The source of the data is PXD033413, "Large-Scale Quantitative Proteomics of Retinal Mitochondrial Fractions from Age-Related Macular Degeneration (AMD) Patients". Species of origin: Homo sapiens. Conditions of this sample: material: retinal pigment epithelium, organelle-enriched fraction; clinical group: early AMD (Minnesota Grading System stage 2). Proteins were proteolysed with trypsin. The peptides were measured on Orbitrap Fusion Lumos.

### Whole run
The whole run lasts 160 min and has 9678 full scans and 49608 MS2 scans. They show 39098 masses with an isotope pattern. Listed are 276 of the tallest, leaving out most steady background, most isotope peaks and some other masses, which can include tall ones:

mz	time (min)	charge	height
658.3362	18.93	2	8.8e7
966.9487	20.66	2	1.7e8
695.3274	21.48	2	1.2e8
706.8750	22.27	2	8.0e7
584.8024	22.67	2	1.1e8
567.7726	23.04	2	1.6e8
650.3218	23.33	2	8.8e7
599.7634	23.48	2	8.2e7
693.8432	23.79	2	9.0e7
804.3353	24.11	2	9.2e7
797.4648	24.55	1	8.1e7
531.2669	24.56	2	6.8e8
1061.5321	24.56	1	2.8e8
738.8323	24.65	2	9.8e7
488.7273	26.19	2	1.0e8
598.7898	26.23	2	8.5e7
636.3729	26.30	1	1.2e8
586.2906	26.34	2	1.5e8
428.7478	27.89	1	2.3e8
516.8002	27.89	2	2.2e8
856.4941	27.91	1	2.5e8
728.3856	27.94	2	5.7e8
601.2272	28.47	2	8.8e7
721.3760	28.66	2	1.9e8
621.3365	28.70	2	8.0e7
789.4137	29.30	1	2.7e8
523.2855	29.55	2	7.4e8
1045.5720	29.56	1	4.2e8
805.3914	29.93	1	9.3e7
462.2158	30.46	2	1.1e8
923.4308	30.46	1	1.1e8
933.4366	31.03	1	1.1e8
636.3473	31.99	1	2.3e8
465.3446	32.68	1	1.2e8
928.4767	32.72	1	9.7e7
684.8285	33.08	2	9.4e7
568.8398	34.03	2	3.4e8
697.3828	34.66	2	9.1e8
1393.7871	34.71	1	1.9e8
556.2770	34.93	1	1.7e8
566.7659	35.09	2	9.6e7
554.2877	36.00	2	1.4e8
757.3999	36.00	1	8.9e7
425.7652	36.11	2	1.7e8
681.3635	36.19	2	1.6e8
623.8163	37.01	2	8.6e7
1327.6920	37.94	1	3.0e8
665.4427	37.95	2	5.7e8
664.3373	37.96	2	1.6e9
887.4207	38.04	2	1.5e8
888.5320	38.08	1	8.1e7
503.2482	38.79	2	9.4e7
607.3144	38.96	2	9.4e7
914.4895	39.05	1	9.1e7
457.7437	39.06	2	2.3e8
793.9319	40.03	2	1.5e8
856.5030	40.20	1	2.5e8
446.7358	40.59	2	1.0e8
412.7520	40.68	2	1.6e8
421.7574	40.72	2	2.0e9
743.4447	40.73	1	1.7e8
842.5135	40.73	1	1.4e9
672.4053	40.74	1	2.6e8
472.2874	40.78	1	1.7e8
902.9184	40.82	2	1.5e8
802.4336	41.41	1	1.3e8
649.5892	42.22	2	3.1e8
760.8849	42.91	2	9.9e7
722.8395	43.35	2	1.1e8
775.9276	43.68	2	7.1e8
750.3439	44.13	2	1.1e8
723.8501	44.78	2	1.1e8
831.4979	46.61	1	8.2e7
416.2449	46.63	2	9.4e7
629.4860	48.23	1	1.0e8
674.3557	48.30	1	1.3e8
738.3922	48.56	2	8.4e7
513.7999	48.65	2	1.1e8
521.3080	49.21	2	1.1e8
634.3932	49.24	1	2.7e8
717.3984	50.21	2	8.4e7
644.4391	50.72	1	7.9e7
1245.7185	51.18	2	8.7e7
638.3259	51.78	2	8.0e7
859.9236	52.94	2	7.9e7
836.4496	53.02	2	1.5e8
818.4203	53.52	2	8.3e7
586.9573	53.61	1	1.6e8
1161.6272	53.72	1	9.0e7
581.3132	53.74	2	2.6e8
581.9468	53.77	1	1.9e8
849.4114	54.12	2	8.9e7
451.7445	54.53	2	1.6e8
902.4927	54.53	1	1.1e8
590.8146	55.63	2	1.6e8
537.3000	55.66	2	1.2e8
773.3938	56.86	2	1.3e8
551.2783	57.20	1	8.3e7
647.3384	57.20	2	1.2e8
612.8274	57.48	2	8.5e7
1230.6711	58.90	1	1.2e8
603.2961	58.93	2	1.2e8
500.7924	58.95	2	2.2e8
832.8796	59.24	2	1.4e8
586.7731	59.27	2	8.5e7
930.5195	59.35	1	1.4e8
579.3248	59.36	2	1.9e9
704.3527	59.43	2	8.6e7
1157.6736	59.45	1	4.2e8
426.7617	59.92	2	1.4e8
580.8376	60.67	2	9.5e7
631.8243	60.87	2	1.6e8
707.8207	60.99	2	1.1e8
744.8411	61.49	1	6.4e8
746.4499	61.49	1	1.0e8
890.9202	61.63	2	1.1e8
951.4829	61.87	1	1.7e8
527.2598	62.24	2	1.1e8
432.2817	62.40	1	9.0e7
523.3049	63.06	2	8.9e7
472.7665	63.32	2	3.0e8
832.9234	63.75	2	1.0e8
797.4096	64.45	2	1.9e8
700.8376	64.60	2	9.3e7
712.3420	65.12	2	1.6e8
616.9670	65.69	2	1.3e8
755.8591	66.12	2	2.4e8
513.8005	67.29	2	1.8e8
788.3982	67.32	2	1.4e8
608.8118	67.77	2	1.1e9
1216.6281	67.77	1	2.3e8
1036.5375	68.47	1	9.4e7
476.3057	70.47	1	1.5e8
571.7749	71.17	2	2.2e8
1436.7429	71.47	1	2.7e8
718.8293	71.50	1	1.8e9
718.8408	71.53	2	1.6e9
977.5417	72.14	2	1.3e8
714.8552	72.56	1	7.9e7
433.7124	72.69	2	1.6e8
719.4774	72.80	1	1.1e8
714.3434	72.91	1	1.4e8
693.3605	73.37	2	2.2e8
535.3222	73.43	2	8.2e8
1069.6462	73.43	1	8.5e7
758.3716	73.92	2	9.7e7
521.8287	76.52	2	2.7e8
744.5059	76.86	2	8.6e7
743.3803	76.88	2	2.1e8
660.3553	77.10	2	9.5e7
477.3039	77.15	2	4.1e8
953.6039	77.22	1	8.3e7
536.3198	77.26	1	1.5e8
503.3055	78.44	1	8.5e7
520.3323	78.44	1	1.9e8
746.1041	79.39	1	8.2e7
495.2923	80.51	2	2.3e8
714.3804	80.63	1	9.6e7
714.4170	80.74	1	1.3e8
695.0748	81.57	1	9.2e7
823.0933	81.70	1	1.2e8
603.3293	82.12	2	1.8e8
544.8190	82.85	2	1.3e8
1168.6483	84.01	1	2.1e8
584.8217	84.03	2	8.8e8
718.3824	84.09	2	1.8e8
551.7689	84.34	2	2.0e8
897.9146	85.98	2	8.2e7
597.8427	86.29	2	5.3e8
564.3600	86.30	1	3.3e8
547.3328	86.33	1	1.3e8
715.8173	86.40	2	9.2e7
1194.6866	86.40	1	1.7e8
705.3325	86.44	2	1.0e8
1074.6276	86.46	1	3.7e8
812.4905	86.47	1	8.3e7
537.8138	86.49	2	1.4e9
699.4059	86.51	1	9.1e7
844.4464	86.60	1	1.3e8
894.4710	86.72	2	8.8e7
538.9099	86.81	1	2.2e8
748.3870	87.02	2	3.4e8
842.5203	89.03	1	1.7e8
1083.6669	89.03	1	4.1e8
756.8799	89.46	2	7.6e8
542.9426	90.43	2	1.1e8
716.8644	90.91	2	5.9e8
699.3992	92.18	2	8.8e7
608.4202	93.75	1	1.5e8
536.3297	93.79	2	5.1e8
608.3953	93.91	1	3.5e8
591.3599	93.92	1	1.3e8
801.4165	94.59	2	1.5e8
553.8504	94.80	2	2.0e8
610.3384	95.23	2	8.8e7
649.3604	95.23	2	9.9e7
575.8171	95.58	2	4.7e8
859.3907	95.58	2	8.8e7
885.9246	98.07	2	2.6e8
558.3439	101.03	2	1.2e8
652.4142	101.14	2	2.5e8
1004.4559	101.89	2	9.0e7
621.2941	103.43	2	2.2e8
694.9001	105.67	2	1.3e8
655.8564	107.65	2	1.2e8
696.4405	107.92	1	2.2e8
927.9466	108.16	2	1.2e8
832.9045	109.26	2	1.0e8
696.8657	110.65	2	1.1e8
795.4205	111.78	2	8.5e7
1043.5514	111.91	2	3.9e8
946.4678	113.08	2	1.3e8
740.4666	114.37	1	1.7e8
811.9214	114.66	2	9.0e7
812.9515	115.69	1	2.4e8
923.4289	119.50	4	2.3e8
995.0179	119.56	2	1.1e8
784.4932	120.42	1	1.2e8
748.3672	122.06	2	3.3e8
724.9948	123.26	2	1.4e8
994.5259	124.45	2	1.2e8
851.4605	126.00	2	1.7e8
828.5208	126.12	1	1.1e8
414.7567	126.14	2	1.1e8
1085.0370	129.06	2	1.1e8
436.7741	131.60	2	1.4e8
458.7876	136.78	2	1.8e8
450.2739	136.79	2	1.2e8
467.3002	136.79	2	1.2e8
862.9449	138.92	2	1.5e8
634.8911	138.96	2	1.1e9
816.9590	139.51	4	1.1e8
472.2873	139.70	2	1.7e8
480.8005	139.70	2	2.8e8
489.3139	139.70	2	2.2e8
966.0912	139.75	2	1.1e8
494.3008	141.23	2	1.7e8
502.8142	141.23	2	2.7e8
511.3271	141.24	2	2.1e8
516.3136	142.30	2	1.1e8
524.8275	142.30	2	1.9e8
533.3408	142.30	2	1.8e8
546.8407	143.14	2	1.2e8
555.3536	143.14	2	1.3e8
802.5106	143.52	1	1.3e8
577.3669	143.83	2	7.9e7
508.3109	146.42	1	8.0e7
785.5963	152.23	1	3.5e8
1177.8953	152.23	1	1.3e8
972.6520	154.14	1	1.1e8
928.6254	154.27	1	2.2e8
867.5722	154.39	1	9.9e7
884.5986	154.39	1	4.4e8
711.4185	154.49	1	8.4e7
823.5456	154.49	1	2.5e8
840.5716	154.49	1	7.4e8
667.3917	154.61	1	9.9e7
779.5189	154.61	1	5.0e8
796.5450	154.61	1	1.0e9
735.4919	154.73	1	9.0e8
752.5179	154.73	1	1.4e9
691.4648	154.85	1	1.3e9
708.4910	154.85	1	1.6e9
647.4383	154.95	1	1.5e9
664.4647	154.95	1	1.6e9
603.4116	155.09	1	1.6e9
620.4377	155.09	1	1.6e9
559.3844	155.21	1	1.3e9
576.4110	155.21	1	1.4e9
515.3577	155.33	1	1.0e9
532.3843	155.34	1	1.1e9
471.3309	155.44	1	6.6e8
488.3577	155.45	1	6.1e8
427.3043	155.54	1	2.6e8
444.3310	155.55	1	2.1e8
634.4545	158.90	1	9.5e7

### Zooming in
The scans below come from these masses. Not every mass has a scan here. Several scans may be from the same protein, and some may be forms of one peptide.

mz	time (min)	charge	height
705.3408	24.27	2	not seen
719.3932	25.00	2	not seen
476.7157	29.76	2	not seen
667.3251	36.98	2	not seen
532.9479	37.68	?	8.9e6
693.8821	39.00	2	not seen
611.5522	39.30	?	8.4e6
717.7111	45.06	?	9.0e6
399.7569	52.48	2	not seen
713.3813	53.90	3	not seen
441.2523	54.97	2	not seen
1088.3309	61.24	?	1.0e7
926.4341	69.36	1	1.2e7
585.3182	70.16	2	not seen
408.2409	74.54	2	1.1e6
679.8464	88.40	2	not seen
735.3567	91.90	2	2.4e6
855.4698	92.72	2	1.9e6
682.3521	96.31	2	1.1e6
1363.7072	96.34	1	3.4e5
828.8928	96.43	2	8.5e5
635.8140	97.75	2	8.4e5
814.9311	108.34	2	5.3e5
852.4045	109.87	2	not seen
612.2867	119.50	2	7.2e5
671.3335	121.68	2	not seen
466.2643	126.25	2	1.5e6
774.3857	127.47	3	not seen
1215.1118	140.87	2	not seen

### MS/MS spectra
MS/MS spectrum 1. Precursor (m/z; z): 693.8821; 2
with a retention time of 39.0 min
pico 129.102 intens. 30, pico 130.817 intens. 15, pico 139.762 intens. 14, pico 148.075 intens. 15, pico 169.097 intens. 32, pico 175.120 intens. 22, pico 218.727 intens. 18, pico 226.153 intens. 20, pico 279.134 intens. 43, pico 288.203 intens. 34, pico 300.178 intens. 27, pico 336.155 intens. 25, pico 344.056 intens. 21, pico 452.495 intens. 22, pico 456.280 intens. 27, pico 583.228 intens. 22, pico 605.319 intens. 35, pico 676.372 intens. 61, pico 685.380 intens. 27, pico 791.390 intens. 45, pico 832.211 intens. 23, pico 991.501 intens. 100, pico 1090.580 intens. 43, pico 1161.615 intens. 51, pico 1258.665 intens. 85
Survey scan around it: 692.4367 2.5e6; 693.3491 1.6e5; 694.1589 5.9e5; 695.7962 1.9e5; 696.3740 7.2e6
Leading candidate: KPAVSIADSTELR (prob. 99%)
Protein: Striatin-interacting protein 2 (STRIP2, Q9ULQ0)
Peak identities:
991.501: y9
1258.665: y12
1161.615: y11
791.390: y7
1090.580: y10
605.319: y5
288.203: y2
169.097: internal-PA
685.380: precursor-NH3(2+)
175.120: y1
226.153: b2

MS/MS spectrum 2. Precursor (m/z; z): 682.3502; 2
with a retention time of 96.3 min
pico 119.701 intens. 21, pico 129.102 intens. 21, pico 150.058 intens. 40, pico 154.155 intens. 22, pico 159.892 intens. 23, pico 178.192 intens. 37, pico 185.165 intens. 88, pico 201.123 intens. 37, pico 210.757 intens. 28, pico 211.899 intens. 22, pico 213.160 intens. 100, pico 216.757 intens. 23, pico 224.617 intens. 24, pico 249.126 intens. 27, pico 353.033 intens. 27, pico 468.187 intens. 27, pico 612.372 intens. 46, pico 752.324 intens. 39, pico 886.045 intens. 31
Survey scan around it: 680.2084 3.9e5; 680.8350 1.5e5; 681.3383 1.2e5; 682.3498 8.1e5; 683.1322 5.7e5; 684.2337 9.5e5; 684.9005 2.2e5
Leading candidate: VIVTGAAPMSTSVM (prob. 90%)
Protein: Long-chain-fatty-acid--CoA ligase 5 (ACSL5, Q9ULC5)
Peak identities:
213.160: b2
185.165: a2
612.372: b7
150.058: y1
752.324: y7
201.123: internal-VT
249.126: y2

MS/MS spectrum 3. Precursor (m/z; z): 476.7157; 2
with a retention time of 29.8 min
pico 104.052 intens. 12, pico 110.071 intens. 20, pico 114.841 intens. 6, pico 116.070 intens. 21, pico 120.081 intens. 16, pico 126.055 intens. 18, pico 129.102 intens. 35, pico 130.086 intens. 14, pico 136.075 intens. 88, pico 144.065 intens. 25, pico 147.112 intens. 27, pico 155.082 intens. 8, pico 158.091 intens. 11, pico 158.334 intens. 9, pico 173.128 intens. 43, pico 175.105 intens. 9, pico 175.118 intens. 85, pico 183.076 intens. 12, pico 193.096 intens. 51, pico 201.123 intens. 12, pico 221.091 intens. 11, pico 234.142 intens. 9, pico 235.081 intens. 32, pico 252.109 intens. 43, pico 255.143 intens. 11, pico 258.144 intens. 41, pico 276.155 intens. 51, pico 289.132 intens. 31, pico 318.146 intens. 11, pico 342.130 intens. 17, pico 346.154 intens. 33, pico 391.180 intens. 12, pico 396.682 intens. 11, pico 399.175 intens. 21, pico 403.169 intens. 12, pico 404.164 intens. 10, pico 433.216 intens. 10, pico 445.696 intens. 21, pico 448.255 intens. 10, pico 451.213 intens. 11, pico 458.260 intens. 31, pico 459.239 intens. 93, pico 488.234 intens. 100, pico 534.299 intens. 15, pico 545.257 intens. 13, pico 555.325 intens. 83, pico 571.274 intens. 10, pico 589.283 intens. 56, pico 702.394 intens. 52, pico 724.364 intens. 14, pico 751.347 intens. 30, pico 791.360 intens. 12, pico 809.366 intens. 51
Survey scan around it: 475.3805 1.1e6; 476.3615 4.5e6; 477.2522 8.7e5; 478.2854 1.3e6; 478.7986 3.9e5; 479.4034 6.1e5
Leading candidate: (ac)-TGYTPDEK (prob. 99%)
Protein: NADH dehydrogenase [ubiquinone] 1 beta subcomplex subunit 6 (NDUFB6, O95139)
Peak identities:
488.234: y4
136.075: imm Y
589.283: y5
809.366: y7
276.155: y2
258.144: y2-H2O
129.102: y1-H2O
147.112: y1
144.065: b1
116.070: a1
342.130: internal-PDE
130.086: y1-NH3
183.076: b2-H2O
791.360: y7-H2O
391.180: y3
571.274: y5-H2O

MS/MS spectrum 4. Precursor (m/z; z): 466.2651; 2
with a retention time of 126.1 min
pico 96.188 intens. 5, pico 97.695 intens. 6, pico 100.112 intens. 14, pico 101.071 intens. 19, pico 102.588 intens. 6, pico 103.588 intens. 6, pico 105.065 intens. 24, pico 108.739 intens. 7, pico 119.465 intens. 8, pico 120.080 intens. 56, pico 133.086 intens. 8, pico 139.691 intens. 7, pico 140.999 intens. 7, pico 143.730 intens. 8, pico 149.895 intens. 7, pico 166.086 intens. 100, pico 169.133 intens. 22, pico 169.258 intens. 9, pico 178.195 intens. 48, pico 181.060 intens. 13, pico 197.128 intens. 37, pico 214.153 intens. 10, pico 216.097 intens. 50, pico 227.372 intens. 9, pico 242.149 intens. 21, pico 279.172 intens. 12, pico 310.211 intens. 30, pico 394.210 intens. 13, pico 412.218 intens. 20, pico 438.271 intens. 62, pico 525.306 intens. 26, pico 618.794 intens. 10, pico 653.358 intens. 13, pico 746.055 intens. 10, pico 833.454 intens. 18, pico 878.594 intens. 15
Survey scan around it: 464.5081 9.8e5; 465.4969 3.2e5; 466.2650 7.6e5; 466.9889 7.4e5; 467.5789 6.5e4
Leading candidate: SQPVLQIF (prob. 98%)
Protein: Long-chain-fatty-acid--CoA ligase 5 (ACSL5, Q9ULC5)
Peak identities:
166.086: y1
438.271: internal-QPVL
120.080: imm F
216.097: b2
310.211: internal-PVL
525.306: b5
412.218: b4
101.071: imm Q
394.210: b4-H2O
653.358: b6
279.172: y2

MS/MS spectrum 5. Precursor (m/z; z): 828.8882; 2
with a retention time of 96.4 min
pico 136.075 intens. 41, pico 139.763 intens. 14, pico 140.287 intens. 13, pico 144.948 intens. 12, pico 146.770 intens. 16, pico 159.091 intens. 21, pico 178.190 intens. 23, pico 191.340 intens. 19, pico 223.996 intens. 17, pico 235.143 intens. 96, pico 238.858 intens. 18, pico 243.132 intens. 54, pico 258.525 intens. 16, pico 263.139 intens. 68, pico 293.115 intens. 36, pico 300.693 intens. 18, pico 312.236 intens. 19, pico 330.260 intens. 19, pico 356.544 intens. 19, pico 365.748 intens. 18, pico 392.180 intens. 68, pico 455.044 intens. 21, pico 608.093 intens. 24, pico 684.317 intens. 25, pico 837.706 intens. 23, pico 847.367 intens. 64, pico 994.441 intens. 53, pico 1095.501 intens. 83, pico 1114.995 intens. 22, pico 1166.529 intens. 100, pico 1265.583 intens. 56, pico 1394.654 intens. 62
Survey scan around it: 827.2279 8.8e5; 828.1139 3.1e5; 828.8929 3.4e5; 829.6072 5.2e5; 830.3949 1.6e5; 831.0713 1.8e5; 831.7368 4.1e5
Leading candidate: VYEVATFYTMYNR (prob. 99%)
Protein: NADH dehydrogenase [ubiquinone] flavoprotein 2, mitochondrial (NDUFV2, P19404)
Peak identities:
1166.529: y9
235.143: a2
1095.501: y8
392.180: b3
263.139: b2
847.367: y6
1394.654: y11
1265.583: y10
994.441: y7
136.075: imm Y
293.115: internal-YE
684.317: y5

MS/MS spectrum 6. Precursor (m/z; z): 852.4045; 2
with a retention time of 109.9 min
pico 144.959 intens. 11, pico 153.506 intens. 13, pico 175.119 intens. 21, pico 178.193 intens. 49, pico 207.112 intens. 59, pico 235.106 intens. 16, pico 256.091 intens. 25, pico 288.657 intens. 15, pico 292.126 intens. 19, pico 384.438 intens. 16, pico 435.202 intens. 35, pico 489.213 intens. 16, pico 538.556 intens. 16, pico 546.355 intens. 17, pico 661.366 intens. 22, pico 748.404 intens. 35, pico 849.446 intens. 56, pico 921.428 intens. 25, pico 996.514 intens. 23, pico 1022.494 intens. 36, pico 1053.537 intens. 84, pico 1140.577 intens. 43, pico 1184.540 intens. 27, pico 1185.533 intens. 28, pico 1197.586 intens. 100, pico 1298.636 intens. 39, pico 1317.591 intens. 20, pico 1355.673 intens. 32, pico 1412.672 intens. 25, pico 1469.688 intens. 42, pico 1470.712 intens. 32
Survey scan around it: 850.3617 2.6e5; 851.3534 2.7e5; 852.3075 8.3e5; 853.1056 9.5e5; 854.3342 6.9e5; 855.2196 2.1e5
Leading candidate: SFGGGTGSGFTSLLMER (prob. 99%)
Protein: Tubulin alpha-1A chain (TUBA1A, Q71U36) (or a close relative)
Peak identities:
1197.586: y11
1053.537: y9
207.112: a2
849.446: y7
1140.577: y10
1469.688: y15
1298.636: y12
435.202: y3
748.404: y6
1355.673: y13
1412.672: y14
996.514: y8
661.366: y5
175.119: y1
292.126: b3
489.213: b6-H2O
235.106: b2

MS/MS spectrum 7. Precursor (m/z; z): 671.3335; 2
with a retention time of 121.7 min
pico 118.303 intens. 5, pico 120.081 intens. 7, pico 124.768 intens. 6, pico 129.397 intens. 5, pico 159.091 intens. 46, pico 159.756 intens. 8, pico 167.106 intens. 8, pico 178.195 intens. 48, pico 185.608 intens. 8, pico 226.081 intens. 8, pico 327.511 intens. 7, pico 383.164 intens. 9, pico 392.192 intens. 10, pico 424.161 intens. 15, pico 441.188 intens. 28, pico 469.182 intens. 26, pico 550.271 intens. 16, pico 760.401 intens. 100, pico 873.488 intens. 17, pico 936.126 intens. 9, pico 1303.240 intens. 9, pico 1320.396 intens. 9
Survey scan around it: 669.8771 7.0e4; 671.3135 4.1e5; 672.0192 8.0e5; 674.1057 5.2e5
Leading candidate: (pyro)-QNGWLPISAMNK (prob. 90%)
Protein: NADH dehydrogenase [ubiquinone] flavoprotein 2, mitochondrial (NDUFV2, P19404)
Peak identities:
760.401: y7
159.091: imm W
441.188: a4
469.182: b4
873.488: y8
550.271: y5
392.192: y3
226.081: b2

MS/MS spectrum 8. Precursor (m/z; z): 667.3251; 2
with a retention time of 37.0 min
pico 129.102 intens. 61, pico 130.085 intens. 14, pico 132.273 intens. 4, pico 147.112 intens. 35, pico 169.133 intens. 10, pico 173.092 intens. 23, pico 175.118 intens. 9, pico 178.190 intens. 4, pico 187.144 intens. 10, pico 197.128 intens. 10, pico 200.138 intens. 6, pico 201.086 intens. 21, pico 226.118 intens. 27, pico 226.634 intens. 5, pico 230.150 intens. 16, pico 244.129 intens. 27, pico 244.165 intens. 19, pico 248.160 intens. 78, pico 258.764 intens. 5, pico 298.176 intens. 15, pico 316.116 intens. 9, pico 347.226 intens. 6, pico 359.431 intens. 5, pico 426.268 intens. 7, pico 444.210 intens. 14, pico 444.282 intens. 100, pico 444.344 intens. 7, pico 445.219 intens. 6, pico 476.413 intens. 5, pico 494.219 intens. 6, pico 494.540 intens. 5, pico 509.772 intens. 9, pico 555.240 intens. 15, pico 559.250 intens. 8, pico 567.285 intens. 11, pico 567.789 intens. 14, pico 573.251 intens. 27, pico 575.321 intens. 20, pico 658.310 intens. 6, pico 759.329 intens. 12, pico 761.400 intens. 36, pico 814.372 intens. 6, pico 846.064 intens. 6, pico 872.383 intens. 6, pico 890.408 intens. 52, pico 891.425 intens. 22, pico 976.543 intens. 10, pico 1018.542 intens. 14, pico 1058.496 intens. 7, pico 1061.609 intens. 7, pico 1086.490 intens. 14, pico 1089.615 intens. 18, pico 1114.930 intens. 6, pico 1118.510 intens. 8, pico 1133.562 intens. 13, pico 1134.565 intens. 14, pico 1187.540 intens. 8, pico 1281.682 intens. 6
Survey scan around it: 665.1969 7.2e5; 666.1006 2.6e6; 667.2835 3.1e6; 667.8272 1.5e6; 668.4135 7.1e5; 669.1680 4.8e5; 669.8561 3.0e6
Leading candidate: AEDKEWMPVTK (prob. 99%)
Protein: Small ribosomal subunit protein uS5 (RPS2, P15880)
Peak identities:
444.282: y4
248.160: y2
129.102: y1-H2O
761.400: y6
147.112: y1
244.129: internal-DK
573.251: b5
173.092: a2
201.086: b2
575.321: y5
230.150: y2-H2O
298.176: internal-PVT
555.240: b5-H2O
444.210: b4
1086.490: b9
1134.565: y9 M+1
1018.542: y8
130.085: y1-NH3
567.789: y9(2+) M+1
1133.562: y9
759.329: b6
567.285: y9(2+)
169.133: internal-PV-CO
197.128: internal-PV
509.772: y8(2+)
316.116: b3
559.250: internal-DKEW
1187.540: b10
1058.496: a9
426.268: y4-H2O
347.226: y3
494.219: b8(2+)

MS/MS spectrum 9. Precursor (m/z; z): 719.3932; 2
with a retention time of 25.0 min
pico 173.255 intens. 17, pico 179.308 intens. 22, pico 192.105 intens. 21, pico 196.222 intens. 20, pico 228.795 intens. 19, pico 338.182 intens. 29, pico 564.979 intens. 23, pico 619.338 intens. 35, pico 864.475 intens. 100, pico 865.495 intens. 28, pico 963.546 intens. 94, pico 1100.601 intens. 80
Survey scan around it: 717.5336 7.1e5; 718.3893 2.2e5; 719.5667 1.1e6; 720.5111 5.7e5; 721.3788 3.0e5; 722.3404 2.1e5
Leading candidate: VTHHVTSSVTTLR (prob. 90%)
Protein: Hereditary hemochromatosis protein (HFE, Q30201)
Peak identities:
864.475: y8
963.546: y9
1100.601: y10
619.338: y11(2+)
338.182: b3

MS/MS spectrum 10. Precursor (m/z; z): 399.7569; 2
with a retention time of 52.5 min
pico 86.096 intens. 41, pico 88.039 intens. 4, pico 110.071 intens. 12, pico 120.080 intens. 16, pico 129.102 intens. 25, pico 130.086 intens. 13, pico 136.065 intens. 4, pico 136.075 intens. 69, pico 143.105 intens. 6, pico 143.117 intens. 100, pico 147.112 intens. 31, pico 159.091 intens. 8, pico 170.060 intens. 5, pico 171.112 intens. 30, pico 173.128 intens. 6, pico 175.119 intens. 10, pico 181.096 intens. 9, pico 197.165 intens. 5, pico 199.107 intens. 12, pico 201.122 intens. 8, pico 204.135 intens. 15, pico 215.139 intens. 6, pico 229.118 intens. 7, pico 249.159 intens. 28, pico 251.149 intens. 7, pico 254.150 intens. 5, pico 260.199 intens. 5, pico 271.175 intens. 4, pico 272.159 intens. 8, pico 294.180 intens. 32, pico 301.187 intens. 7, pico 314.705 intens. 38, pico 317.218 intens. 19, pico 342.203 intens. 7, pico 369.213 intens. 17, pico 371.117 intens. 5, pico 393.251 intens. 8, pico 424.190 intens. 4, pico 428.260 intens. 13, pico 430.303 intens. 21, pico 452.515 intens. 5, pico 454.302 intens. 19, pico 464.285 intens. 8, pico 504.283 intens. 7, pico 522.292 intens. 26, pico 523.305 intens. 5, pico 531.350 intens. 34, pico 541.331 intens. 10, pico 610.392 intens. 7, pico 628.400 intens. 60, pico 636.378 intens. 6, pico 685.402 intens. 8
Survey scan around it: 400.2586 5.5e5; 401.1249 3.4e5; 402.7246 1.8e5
Leading candidate: AVPTLGLK (prob. 99%)
Protein: Cytochrome c oxidase subunit 2 (MT-CO2, P00403)
Peak identities:
143.117: a2
628.400: y6
86.096: imm L/I
314.705: y6(2+)
531.350: y5
147.112: y1
171.112: b2
129.102: y1-H2O
430.303: y4
317.218: y3
369.213: b4
130.086: y1-NH3
199.107: internal-PT
181.096: internal-PT-H2O
272.159: internal-TLG
464.285: b5-H2O
610.392: y6-H2O
215.139: internal-TL
254.150: internal-TLG-H2O
260.199: y2

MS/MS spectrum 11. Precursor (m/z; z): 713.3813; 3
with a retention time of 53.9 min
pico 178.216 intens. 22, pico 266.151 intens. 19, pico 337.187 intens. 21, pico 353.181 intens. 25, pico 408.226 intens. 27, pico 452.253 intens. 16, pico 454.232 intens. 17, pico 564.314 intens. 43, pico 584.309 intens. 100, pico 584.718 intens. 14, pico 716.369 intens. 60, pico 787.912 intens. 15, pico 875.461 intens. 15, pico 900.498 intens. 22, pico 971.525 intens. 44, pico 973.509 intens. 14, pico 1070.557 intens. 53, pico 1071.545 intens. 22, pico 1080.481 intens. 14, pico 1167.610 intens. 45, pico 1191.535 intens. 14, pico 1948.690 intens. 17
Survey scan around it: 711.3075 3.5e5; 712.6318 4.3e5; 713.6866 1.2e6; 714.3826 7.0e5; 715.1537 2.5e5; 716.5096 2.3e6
Leading candidate: PAPVAQPPAAAPPSAVGSSAAAPR (prob. 90%)
Protein: Coiled-coil-helix-coiled-coil-helix domain-containing protein 2 (CHCHD2, Q9Y6H1) (or a close relative)
Peak identities:
584.309: y13(2+)
716.369: y8
1070.557: y12
1167.610: y13
971.525: b11
564.314: b6
408.226: y9(2+)
353.181: internal-APPS
900.498: b10
337.187: internal-PPAA
266.151: b3
452.253: internal-PPSAV
787.912: y18(2+)
973.509: y11

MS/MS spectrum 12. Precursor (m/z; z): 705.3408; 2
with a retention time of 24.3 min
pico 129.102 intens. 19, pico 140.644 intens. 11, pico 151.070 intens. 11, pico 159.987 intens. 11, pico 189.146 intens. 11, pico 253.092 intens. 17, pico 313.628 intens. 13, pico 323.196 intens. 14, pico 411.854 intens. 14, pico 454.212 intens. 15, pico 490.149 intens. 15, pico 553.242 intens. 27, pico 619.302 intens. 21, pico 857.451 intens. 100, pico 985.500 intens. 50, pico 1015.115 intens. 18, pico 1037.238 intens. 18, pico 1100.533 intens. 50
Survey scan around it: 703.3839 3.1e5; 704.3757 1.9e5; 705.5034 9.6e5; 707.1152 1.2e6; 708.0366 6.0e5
Leading candidate: ATHDGAPELGAGGTR (prob. 90%)
Protein: Haloacid dehalogenase-like hydrolase domain-containing 5 (HDHD5, Q9BXW7)
Peak identities:
857.451: y9
1100.533: y12
985.500: y11
553.242: b6
619.302: y13(2+)
253.092: internal-HD

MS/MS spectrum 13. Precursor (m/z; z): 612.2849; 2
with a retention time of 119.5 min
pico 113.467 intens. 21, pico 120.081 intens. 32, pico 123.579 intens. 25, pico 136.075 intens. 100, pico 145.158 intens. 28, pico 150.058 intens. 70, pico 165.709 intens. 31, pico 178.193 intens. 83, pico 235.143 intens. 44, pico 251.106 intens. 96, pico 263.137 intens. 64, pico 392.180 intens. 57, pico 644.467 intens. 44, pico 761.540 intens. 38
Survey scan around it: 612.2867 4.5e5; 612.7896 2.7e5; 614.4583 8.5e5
Compared with scan 5, the neutral mass is about 433.21 Da lighter. The peaks in common include scan 5's b2 and b3. Moved by the same mass: scan 5's y5 to 251.106 (y2 here).
Leading candidate: VYEVATFYTM (prob. 80%); else none of these (prob. 20%)
Protein: NADH dehydrogenase [ubiquinone] flavoprotein 2, mitochondrial (NDUFV2, P19404), if the peptide is right
Peak identities:
136.075: imm Y
251.106: y2
150.058: y1
263.137: b2
392.180: b3
235.143: a2
120.081: imm F

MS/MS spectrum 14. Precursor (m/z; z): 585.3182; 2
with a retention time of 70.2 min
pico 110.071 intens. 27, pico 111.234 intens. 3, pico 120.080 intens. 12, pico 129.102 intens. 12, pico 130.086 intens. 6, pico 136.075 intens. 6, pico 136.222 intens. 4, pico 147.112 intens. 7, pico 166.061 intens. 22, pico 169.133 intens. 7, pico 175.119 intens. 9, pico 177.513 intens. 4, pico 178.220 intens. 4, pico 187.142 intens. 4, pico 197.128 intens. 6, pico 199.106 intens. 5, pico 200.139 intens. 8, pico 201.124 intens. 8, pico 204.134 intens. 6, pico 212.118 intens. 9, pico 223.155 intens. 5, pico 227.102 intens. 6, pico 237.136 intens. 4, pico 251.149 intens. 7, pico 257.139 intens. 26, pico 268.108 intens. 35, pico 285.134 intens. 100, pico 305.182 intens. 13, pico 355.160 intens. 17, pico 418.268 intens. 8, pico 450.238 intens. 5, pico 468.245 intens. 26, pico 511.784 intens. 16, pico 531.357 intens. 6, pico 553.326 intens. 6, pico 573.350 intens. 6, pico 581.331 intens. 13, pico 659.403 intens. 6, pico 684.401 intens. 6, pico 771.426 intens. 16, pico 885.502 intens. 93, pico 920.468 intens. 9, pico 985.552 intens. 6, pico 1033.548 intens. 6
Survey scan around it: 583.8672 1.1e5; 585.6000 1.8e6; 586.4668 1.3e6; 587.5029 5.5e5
Leading candidate: FHPEQLITGK (prob. 99%)
Protein: Tubulin alpha-1A chain (TUBA1A, Q71U36) (or a close relative)
Peak identities:
285.134: b2
885.502: y8
110.071: imm H
257.139: a2
468.245: internal-PEQL
355.160: internal-PEQ
771.426: y7-NH3
511.784: y9(2+)
581.331: internal-PEQLI
305.182: y3
120.080: imm F
129.102: y1-H2O
418.268: y4
147.112: y1
659.403: y6
130.086: y1-NH3
227.102: internal-PE
531.357: y5
204.134: y2
199.106: internal-PE-CO

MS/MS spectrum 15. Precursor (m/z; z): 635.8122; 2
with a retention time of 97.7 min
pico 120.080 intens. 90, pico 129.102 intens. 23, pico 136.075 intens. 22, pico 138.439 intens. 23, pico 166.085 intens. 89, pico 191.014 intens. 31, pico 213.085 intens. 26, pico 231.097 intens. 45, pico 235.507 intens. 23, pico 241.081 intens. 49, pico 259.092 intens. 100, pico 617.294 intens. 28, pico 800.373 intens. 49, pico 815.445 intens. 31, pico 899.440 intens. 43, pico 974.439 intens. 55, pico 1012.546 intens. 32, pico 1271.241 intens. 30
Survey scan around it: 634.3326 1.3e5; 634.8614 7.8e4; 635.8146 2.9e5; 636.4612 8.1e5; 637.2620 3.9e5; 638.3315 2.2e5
Leading candidate: EEIVDKYDLF (prob. 90%)
Protein: Calumenin (CALU, O43852)
Peak identities:
259.092: b2
120.080: imm F
166.085: y1
974.439: b8-H2O
241.081: b2-H2O
800.373: y6
231.097: a2
899.440: y7
1012.546: y8
136.075: imm Y

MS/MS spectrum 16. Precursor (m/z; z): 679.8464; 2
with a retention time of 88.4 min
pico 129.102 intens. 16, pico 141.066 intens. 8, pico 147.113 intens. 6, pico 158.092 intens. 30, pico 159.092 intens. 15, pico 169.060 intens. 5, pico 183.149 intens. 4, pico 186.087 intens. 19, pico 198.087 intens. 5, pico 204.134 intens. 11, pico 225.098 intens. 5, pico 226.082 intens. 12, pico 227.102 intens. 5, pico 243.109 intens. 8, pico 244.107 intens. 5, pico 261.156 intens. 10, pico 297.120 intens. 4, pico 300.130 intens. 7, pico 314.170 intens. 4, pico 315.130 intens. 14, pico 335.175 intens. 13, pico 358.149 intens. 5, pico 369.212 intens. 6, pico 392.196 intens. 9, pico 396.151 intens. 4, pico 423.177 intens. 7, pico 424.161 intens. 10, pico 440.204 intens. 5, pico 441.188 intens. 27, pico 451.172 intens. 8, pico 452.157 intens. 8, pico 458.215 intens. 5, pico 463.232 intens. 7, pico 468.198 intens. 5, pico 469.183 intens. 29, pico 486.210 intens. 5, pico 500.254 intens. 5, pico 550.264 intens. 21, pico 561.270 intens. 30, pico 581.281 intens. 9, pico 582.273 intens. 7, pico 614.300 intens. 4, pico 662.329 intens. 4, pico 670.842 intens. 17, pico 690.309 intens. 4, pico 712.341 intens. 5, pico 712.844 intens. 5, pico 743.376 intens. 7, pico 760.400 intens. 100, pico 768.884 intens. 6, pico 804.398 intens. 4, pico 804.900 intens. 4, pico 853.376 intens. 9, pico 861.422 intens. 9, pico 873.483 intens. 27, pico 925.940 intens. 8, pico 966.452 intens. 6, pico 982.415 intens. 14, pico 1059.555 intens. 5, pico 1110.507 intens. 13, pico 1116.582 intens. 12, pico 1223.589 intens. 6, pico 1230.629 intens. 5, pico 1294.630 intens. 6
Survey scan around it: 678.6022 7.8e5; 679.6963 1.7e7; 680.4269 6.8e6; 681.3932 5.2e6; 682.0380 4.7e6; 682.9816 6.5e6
Compared with scan 7, the neutral mass is about 17.03 Da heavier. Shared peaks include that scan's y3, y5, y7 and y8. Moved by the same mass: scan 7's b2 to 243.109, b4 to 486.210.
Leading candidate: QNGWLPISAMNK (prob. 99%)
Protein: NADH dehydrogenase [ubiquinone] flavoprotein 2, mitochondrial (NDUFV2, P19404)
Peak identities:
760.400: y7
469.183: b4-NH3
873.483: y8
550.264: y5
670.842: precursor-H2O(2+)
129.102: y1-H2O
159.092: imm W
1116.582: y10
226.082: b2-NH3
261.156: y2
392.196: y3
581.281: b5-H2O
243.109: b2
463.232: y4
743.376: y7-NH3
300.130: b3
147.113: y1
369.212: internal-PISA
225.098: b2-H2O
468.198: b4-H2O
458.215: a4
358.149: internal-NGW
486.210: b4
244.107: internal-GW
1059.555: y9
500.254: internal-PISAM
1230.629: y11
614.300: internal-PISAMN

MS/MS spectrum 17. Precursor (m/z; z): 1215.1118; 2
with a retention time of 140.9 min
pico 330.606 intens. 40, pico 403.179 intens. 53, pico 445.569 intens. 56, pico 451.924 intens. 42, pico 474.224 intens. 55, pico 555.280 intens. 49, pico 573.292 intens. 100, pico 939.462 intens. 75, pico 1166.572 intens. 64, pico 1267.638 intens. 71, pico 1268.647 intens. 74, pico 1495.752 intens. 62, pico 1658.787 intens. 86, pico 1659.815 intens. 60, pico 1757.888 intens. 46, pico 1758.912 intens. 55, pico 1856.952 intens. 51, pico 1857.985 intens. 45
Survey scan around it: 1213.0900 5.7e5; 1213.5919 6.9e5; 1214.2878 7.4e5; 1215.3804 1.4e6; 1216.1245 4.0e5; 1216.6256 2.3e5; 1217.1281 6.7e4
Leading candidate: DSTVAVVVYDITNLNSFQQTSK (prob. 90%)
Protein: Ras-related protein Rab-6B (RAB6B, Q9NRW1)
Peak identities:
573.292: b6
939.462: y8
1268.647: y11 M+1
1267.638: y11
1166.572: y10
1495.752: y13
474.224: b5
403.179: b4
1856.952: y16
555.280: b6-H2O
1757.888: y15

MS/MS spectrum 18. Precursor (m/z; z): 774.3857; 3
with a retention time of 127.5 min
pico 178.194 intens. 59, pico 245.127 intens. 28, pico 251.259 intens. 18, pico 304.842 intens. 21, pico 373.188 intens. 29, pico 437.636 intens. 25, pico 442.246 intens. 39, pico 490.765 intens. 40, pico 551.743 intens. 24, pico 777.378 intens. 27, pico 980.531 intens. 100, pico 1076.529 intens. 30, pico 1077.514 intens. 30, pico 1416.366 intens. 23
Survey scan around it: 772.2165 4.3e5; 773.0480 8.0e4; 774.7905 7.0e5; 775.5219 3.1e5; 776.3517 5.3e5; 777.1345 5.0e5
Leading candidate: unidentified

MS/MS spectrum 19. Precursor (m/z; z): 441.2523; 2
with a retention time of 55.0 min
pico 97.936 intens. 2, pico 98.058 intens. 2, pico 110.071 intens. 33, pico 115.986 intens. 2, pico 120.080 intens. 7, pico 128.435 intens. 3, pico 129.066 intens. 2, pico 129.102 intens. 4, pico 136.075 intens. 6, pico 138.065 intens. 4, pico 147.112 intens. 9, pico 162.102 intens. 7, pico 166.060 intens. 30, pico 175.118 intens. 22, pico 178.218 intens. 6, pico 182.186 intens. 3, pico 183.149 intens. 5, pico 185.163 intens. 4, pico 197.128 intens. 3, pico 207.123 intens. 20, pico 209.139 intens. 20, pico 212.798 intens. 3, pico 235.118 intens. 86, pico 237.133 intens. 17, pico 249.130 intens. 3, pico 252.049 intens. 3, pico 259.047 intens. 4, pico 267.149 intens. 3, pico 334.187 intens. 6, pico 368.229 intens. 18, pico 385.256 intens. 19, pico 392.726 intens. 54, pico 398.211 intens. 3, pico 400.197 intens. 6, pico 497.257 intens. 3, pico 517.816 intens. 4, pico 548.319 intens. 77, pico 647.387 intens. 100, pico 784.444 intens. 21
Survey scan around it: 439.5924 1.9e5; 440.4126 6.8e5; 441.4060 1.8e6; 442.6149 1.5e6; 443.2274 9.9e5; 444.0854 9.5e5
Leading candidate: PHVYPIR (prob. 98%)
Protein: Long-chain fatty acid transport protein 1 (SLC27A1, Q6PCB7)
Peak identities:
647.387: y5
235.118: b2
548.319: y4
392.726: y6(2+)
110.071: imm H
175.118: y1
784.444: y6
209.139: internal-HV-CO
207.123: a2
385.256: y3
368.229: y3-NH3
237.133: internal-HV
136.075: imm Y
334.187: b3
400.197: internal-HVY
249.130: b4(2+)

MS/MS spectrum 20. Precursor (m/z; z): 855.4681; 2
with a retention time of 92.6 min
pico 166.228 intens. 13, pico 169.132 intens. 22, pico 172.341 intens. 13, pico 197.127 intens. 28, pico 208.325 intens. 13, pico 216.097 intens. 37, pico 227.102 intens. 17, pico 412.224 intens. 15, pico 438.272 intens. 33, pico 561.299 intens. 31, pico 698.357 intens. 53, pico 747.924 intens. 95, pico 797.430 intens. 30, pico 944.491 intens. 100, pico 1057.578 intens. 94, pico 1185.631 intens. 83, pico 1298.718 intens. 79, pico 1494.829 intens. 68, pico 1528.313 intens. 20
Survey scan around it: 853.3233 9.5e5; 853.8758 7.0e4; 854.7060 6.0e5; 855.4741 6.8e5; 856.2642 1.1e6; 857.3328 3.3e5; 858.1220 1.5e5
Relative to scan 4, the neutral mass is about 778.41 Da heavier. Shared peaks include scan 4's b2 and b4. Shifted by that mass: scan 4's y1 to 944.491 (y8 here), y2 to 1057.578 (y9 here).
Leading candidate: SQPVLQIFVHGESLR (prob. 99%)
Protein: Long-chain-fatty-acid--CoA ligase 5 (ACSL5, Q9ULC5)
Peak identities:
944.491: y8
747.924: y13(2+)
1057.578: y9
1185.631: y10
1298.718: y11
1494.829: y13
698.357: y6
216.097: b2
438.272: internal-QPVL
561.299: y5
797.430: y7
197.127: internal-PV
169.132: internal-PV-CO
412.224: b4

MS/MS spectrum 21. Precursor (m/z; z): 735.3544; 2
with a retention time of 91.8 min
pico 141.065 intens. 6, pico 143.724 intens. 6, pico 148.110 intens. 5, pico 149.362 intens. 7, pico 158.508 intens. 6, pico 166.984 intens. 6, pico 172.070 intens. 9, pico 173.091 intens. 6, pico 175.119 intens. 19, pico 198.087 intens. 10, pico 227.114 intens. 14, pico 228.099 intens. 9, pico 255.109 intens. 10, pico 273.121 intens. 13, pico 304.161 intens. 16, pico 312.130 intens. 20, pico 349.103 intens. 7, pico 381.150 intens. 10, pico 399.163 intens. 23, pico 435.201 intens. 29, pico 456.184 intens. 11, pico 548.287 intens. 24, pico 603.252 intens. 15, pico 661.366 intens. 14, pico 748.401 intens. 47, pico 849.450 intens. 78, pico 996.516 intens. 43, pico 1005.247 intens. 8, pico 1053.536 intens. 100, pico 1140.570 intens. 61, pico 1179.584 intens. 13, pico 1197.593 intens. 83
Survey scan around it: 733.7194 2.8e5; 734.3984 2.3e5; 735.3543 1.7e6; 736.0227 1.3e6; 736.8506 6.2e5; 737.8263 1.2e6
Against scan 6, this peptide measures about 234.10 Da lighter. Shared peaks include that scan's y3, y5, y6, y7, y8, y9, y10 and y11.
Leading candidate: GGGTGSGFTSLLMER (prob. 99%)
Protein: Tubulin alpha-1A chain (TUBA1A, Q71U36) (or a close relative)
Peak identities:
1053.536: y9
1197.593: y11
849.450: y7
1140.570: y10
748.401: y6
996.516: y8
435.201: y3
548.287: y4
399.163: b6-H2O
312.130: b5-H2O
175.119: y1
304.161: y2
603.252: b8-H2O
661.366: y5
273.121: b4
1179.584: y11-H2O
456.184: b7-H2O
255.109: b4-H2O
172.070: b3

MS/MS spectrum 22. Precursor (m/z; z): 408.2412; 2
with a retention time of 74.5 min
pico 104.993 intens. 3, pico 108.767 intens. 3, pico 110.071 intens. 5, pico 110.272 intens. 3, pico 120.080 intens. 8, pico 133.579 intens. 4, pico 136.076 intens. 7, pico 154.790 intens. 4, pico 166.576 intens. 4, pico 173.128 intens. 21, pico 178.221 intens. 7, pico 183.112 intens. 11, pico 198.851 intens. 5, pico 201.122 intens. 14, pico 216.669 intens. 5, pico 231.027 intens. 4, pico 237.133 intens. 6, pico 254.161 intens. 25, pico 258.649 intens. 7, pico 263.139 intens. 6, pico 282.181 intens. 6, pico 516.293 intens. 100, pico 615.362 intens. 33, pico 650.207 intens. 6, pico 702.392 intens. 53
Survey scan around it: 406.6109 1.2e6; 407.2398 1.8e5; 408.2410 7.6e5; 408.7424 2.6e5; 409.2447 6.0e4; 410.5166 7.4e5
Leading candidate: LSVPRPF (prob. 98%)
Protein: Bis(5'-adenosyl)-triphosphatase ENPP4 (ENPP4, Q9Y6X5)
Peak identities:
516.293: y4
702.392: y6
615.362: y5
254.161: internal-PR
173.128: a2
201.122: b2
183.112: b2-H2O
120.080: imm F
258.649: y4(2+)
263.139: y2
282.181: b3-H2O

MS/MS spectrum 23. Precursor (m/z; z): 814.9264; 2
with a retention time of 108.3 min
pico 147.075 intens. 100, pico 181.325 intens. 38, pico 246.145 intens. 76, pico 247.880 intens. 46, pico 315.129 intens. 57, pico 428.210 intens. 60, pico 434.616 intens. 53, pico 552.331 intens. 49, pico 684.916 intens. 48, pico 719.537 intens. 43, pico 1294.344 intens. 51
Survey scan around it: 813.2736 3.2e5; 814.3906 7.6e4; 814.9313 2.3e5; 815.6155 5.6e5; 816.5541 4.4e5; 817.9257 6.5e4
Leading candidate: GEQILLSDNAASLAVQ (prob. 90%)
Protein: Metaxin-2 (MTX2, O75431)
Peak identities:
147.075: y1
246.145: y2
428.210: b4
315.129: b3

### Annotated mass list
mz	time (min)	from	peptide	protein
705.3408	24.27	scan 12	ATHDGAPELGAGGTR	HDHD5
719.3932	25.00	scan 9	VTHHVTSSVTTLR	HFE
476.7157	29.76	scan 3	(ac)-TGYTPDEK	NDUFB6
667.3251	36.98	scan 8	AEDKEWMPVTK	RPS2
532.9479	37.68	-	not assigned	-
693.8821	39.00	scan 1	KPAVSIADSTELR	STRIP2
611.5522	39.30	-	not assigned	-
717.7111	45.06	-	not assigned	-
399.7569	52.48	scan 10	AVPTLGLK	MT-CO2
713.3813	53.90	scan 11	PAPVAQPPAAAPPSAVGSSAAAPR	CHCHD2 (or a close relative)
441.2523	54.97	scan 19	PHVYPIR	SLC27A1
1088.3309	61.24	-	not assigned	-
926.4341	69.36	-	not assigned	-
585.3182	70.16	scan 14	FHPEQLITGK	TUBA1A (or a close relative)
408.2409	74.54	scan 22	LSVPRPF	ENPP4
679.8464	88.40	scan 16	QNGWLPISAMNK	NDUFV2
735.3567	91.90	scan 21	GGGTGSGFTSLLMER	TUBA1A (or a close relative)
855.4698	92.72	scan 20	SQPVLQIFVHGESLR	ACSL5
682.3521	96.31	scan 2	VIVTGAAPMSTSVM	ACSL5
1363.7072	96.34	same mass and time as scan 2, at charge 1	VIVTGAAPMSTSVM	ACSL5
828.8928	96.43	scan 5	VYEVATFYTMYNR	NDUFV2
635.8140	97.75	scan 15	EEIVDKYDLF	CALU
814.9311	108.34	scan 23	GEQILLSDNAASLAVQ	MTX2
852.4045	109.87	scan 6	SFGGGTGSGFTSLLMER	TUBA1A (or a close relative)
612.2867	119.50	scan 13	VYEVATFYTM (uncertain)	NDUFV2, if the peptide is right
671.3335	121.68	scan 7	(pyro)-QNGWLPISAMNK	NDUFV2
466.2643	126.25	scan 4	SQPVLQIF	ACSL5
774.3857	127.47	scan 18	not assigned	-
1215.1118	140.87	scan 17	DSTVAVVVYDITNLNSFQQTSK	RAB6B

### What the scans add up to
- Scans 2, 4 and 20: 3 peptides of Long-chain-fatty-acid--CoA ligase 5 (ACSL5, Q9ULC5). These scans cover residues 415-428 and 565-579 of its 683 residues.
- Scans 5, 7 and 16: 2 peptides of NADH dehydrogenase [ubiquinone] flavoprotein 2, mitochondrial (NDUFV2, P19404). These scans cover residues 89-100 and 112-124 of its 249 residues. Scan 13 may belong here too.
- Scans 6, 14 and 21: 3 peptides of Tubulin alpha-1A chain (TUBA1A, Q71U36). These scans cover residues 87-96 and 140-156 of its 451 residues. Each could also come from a close relative.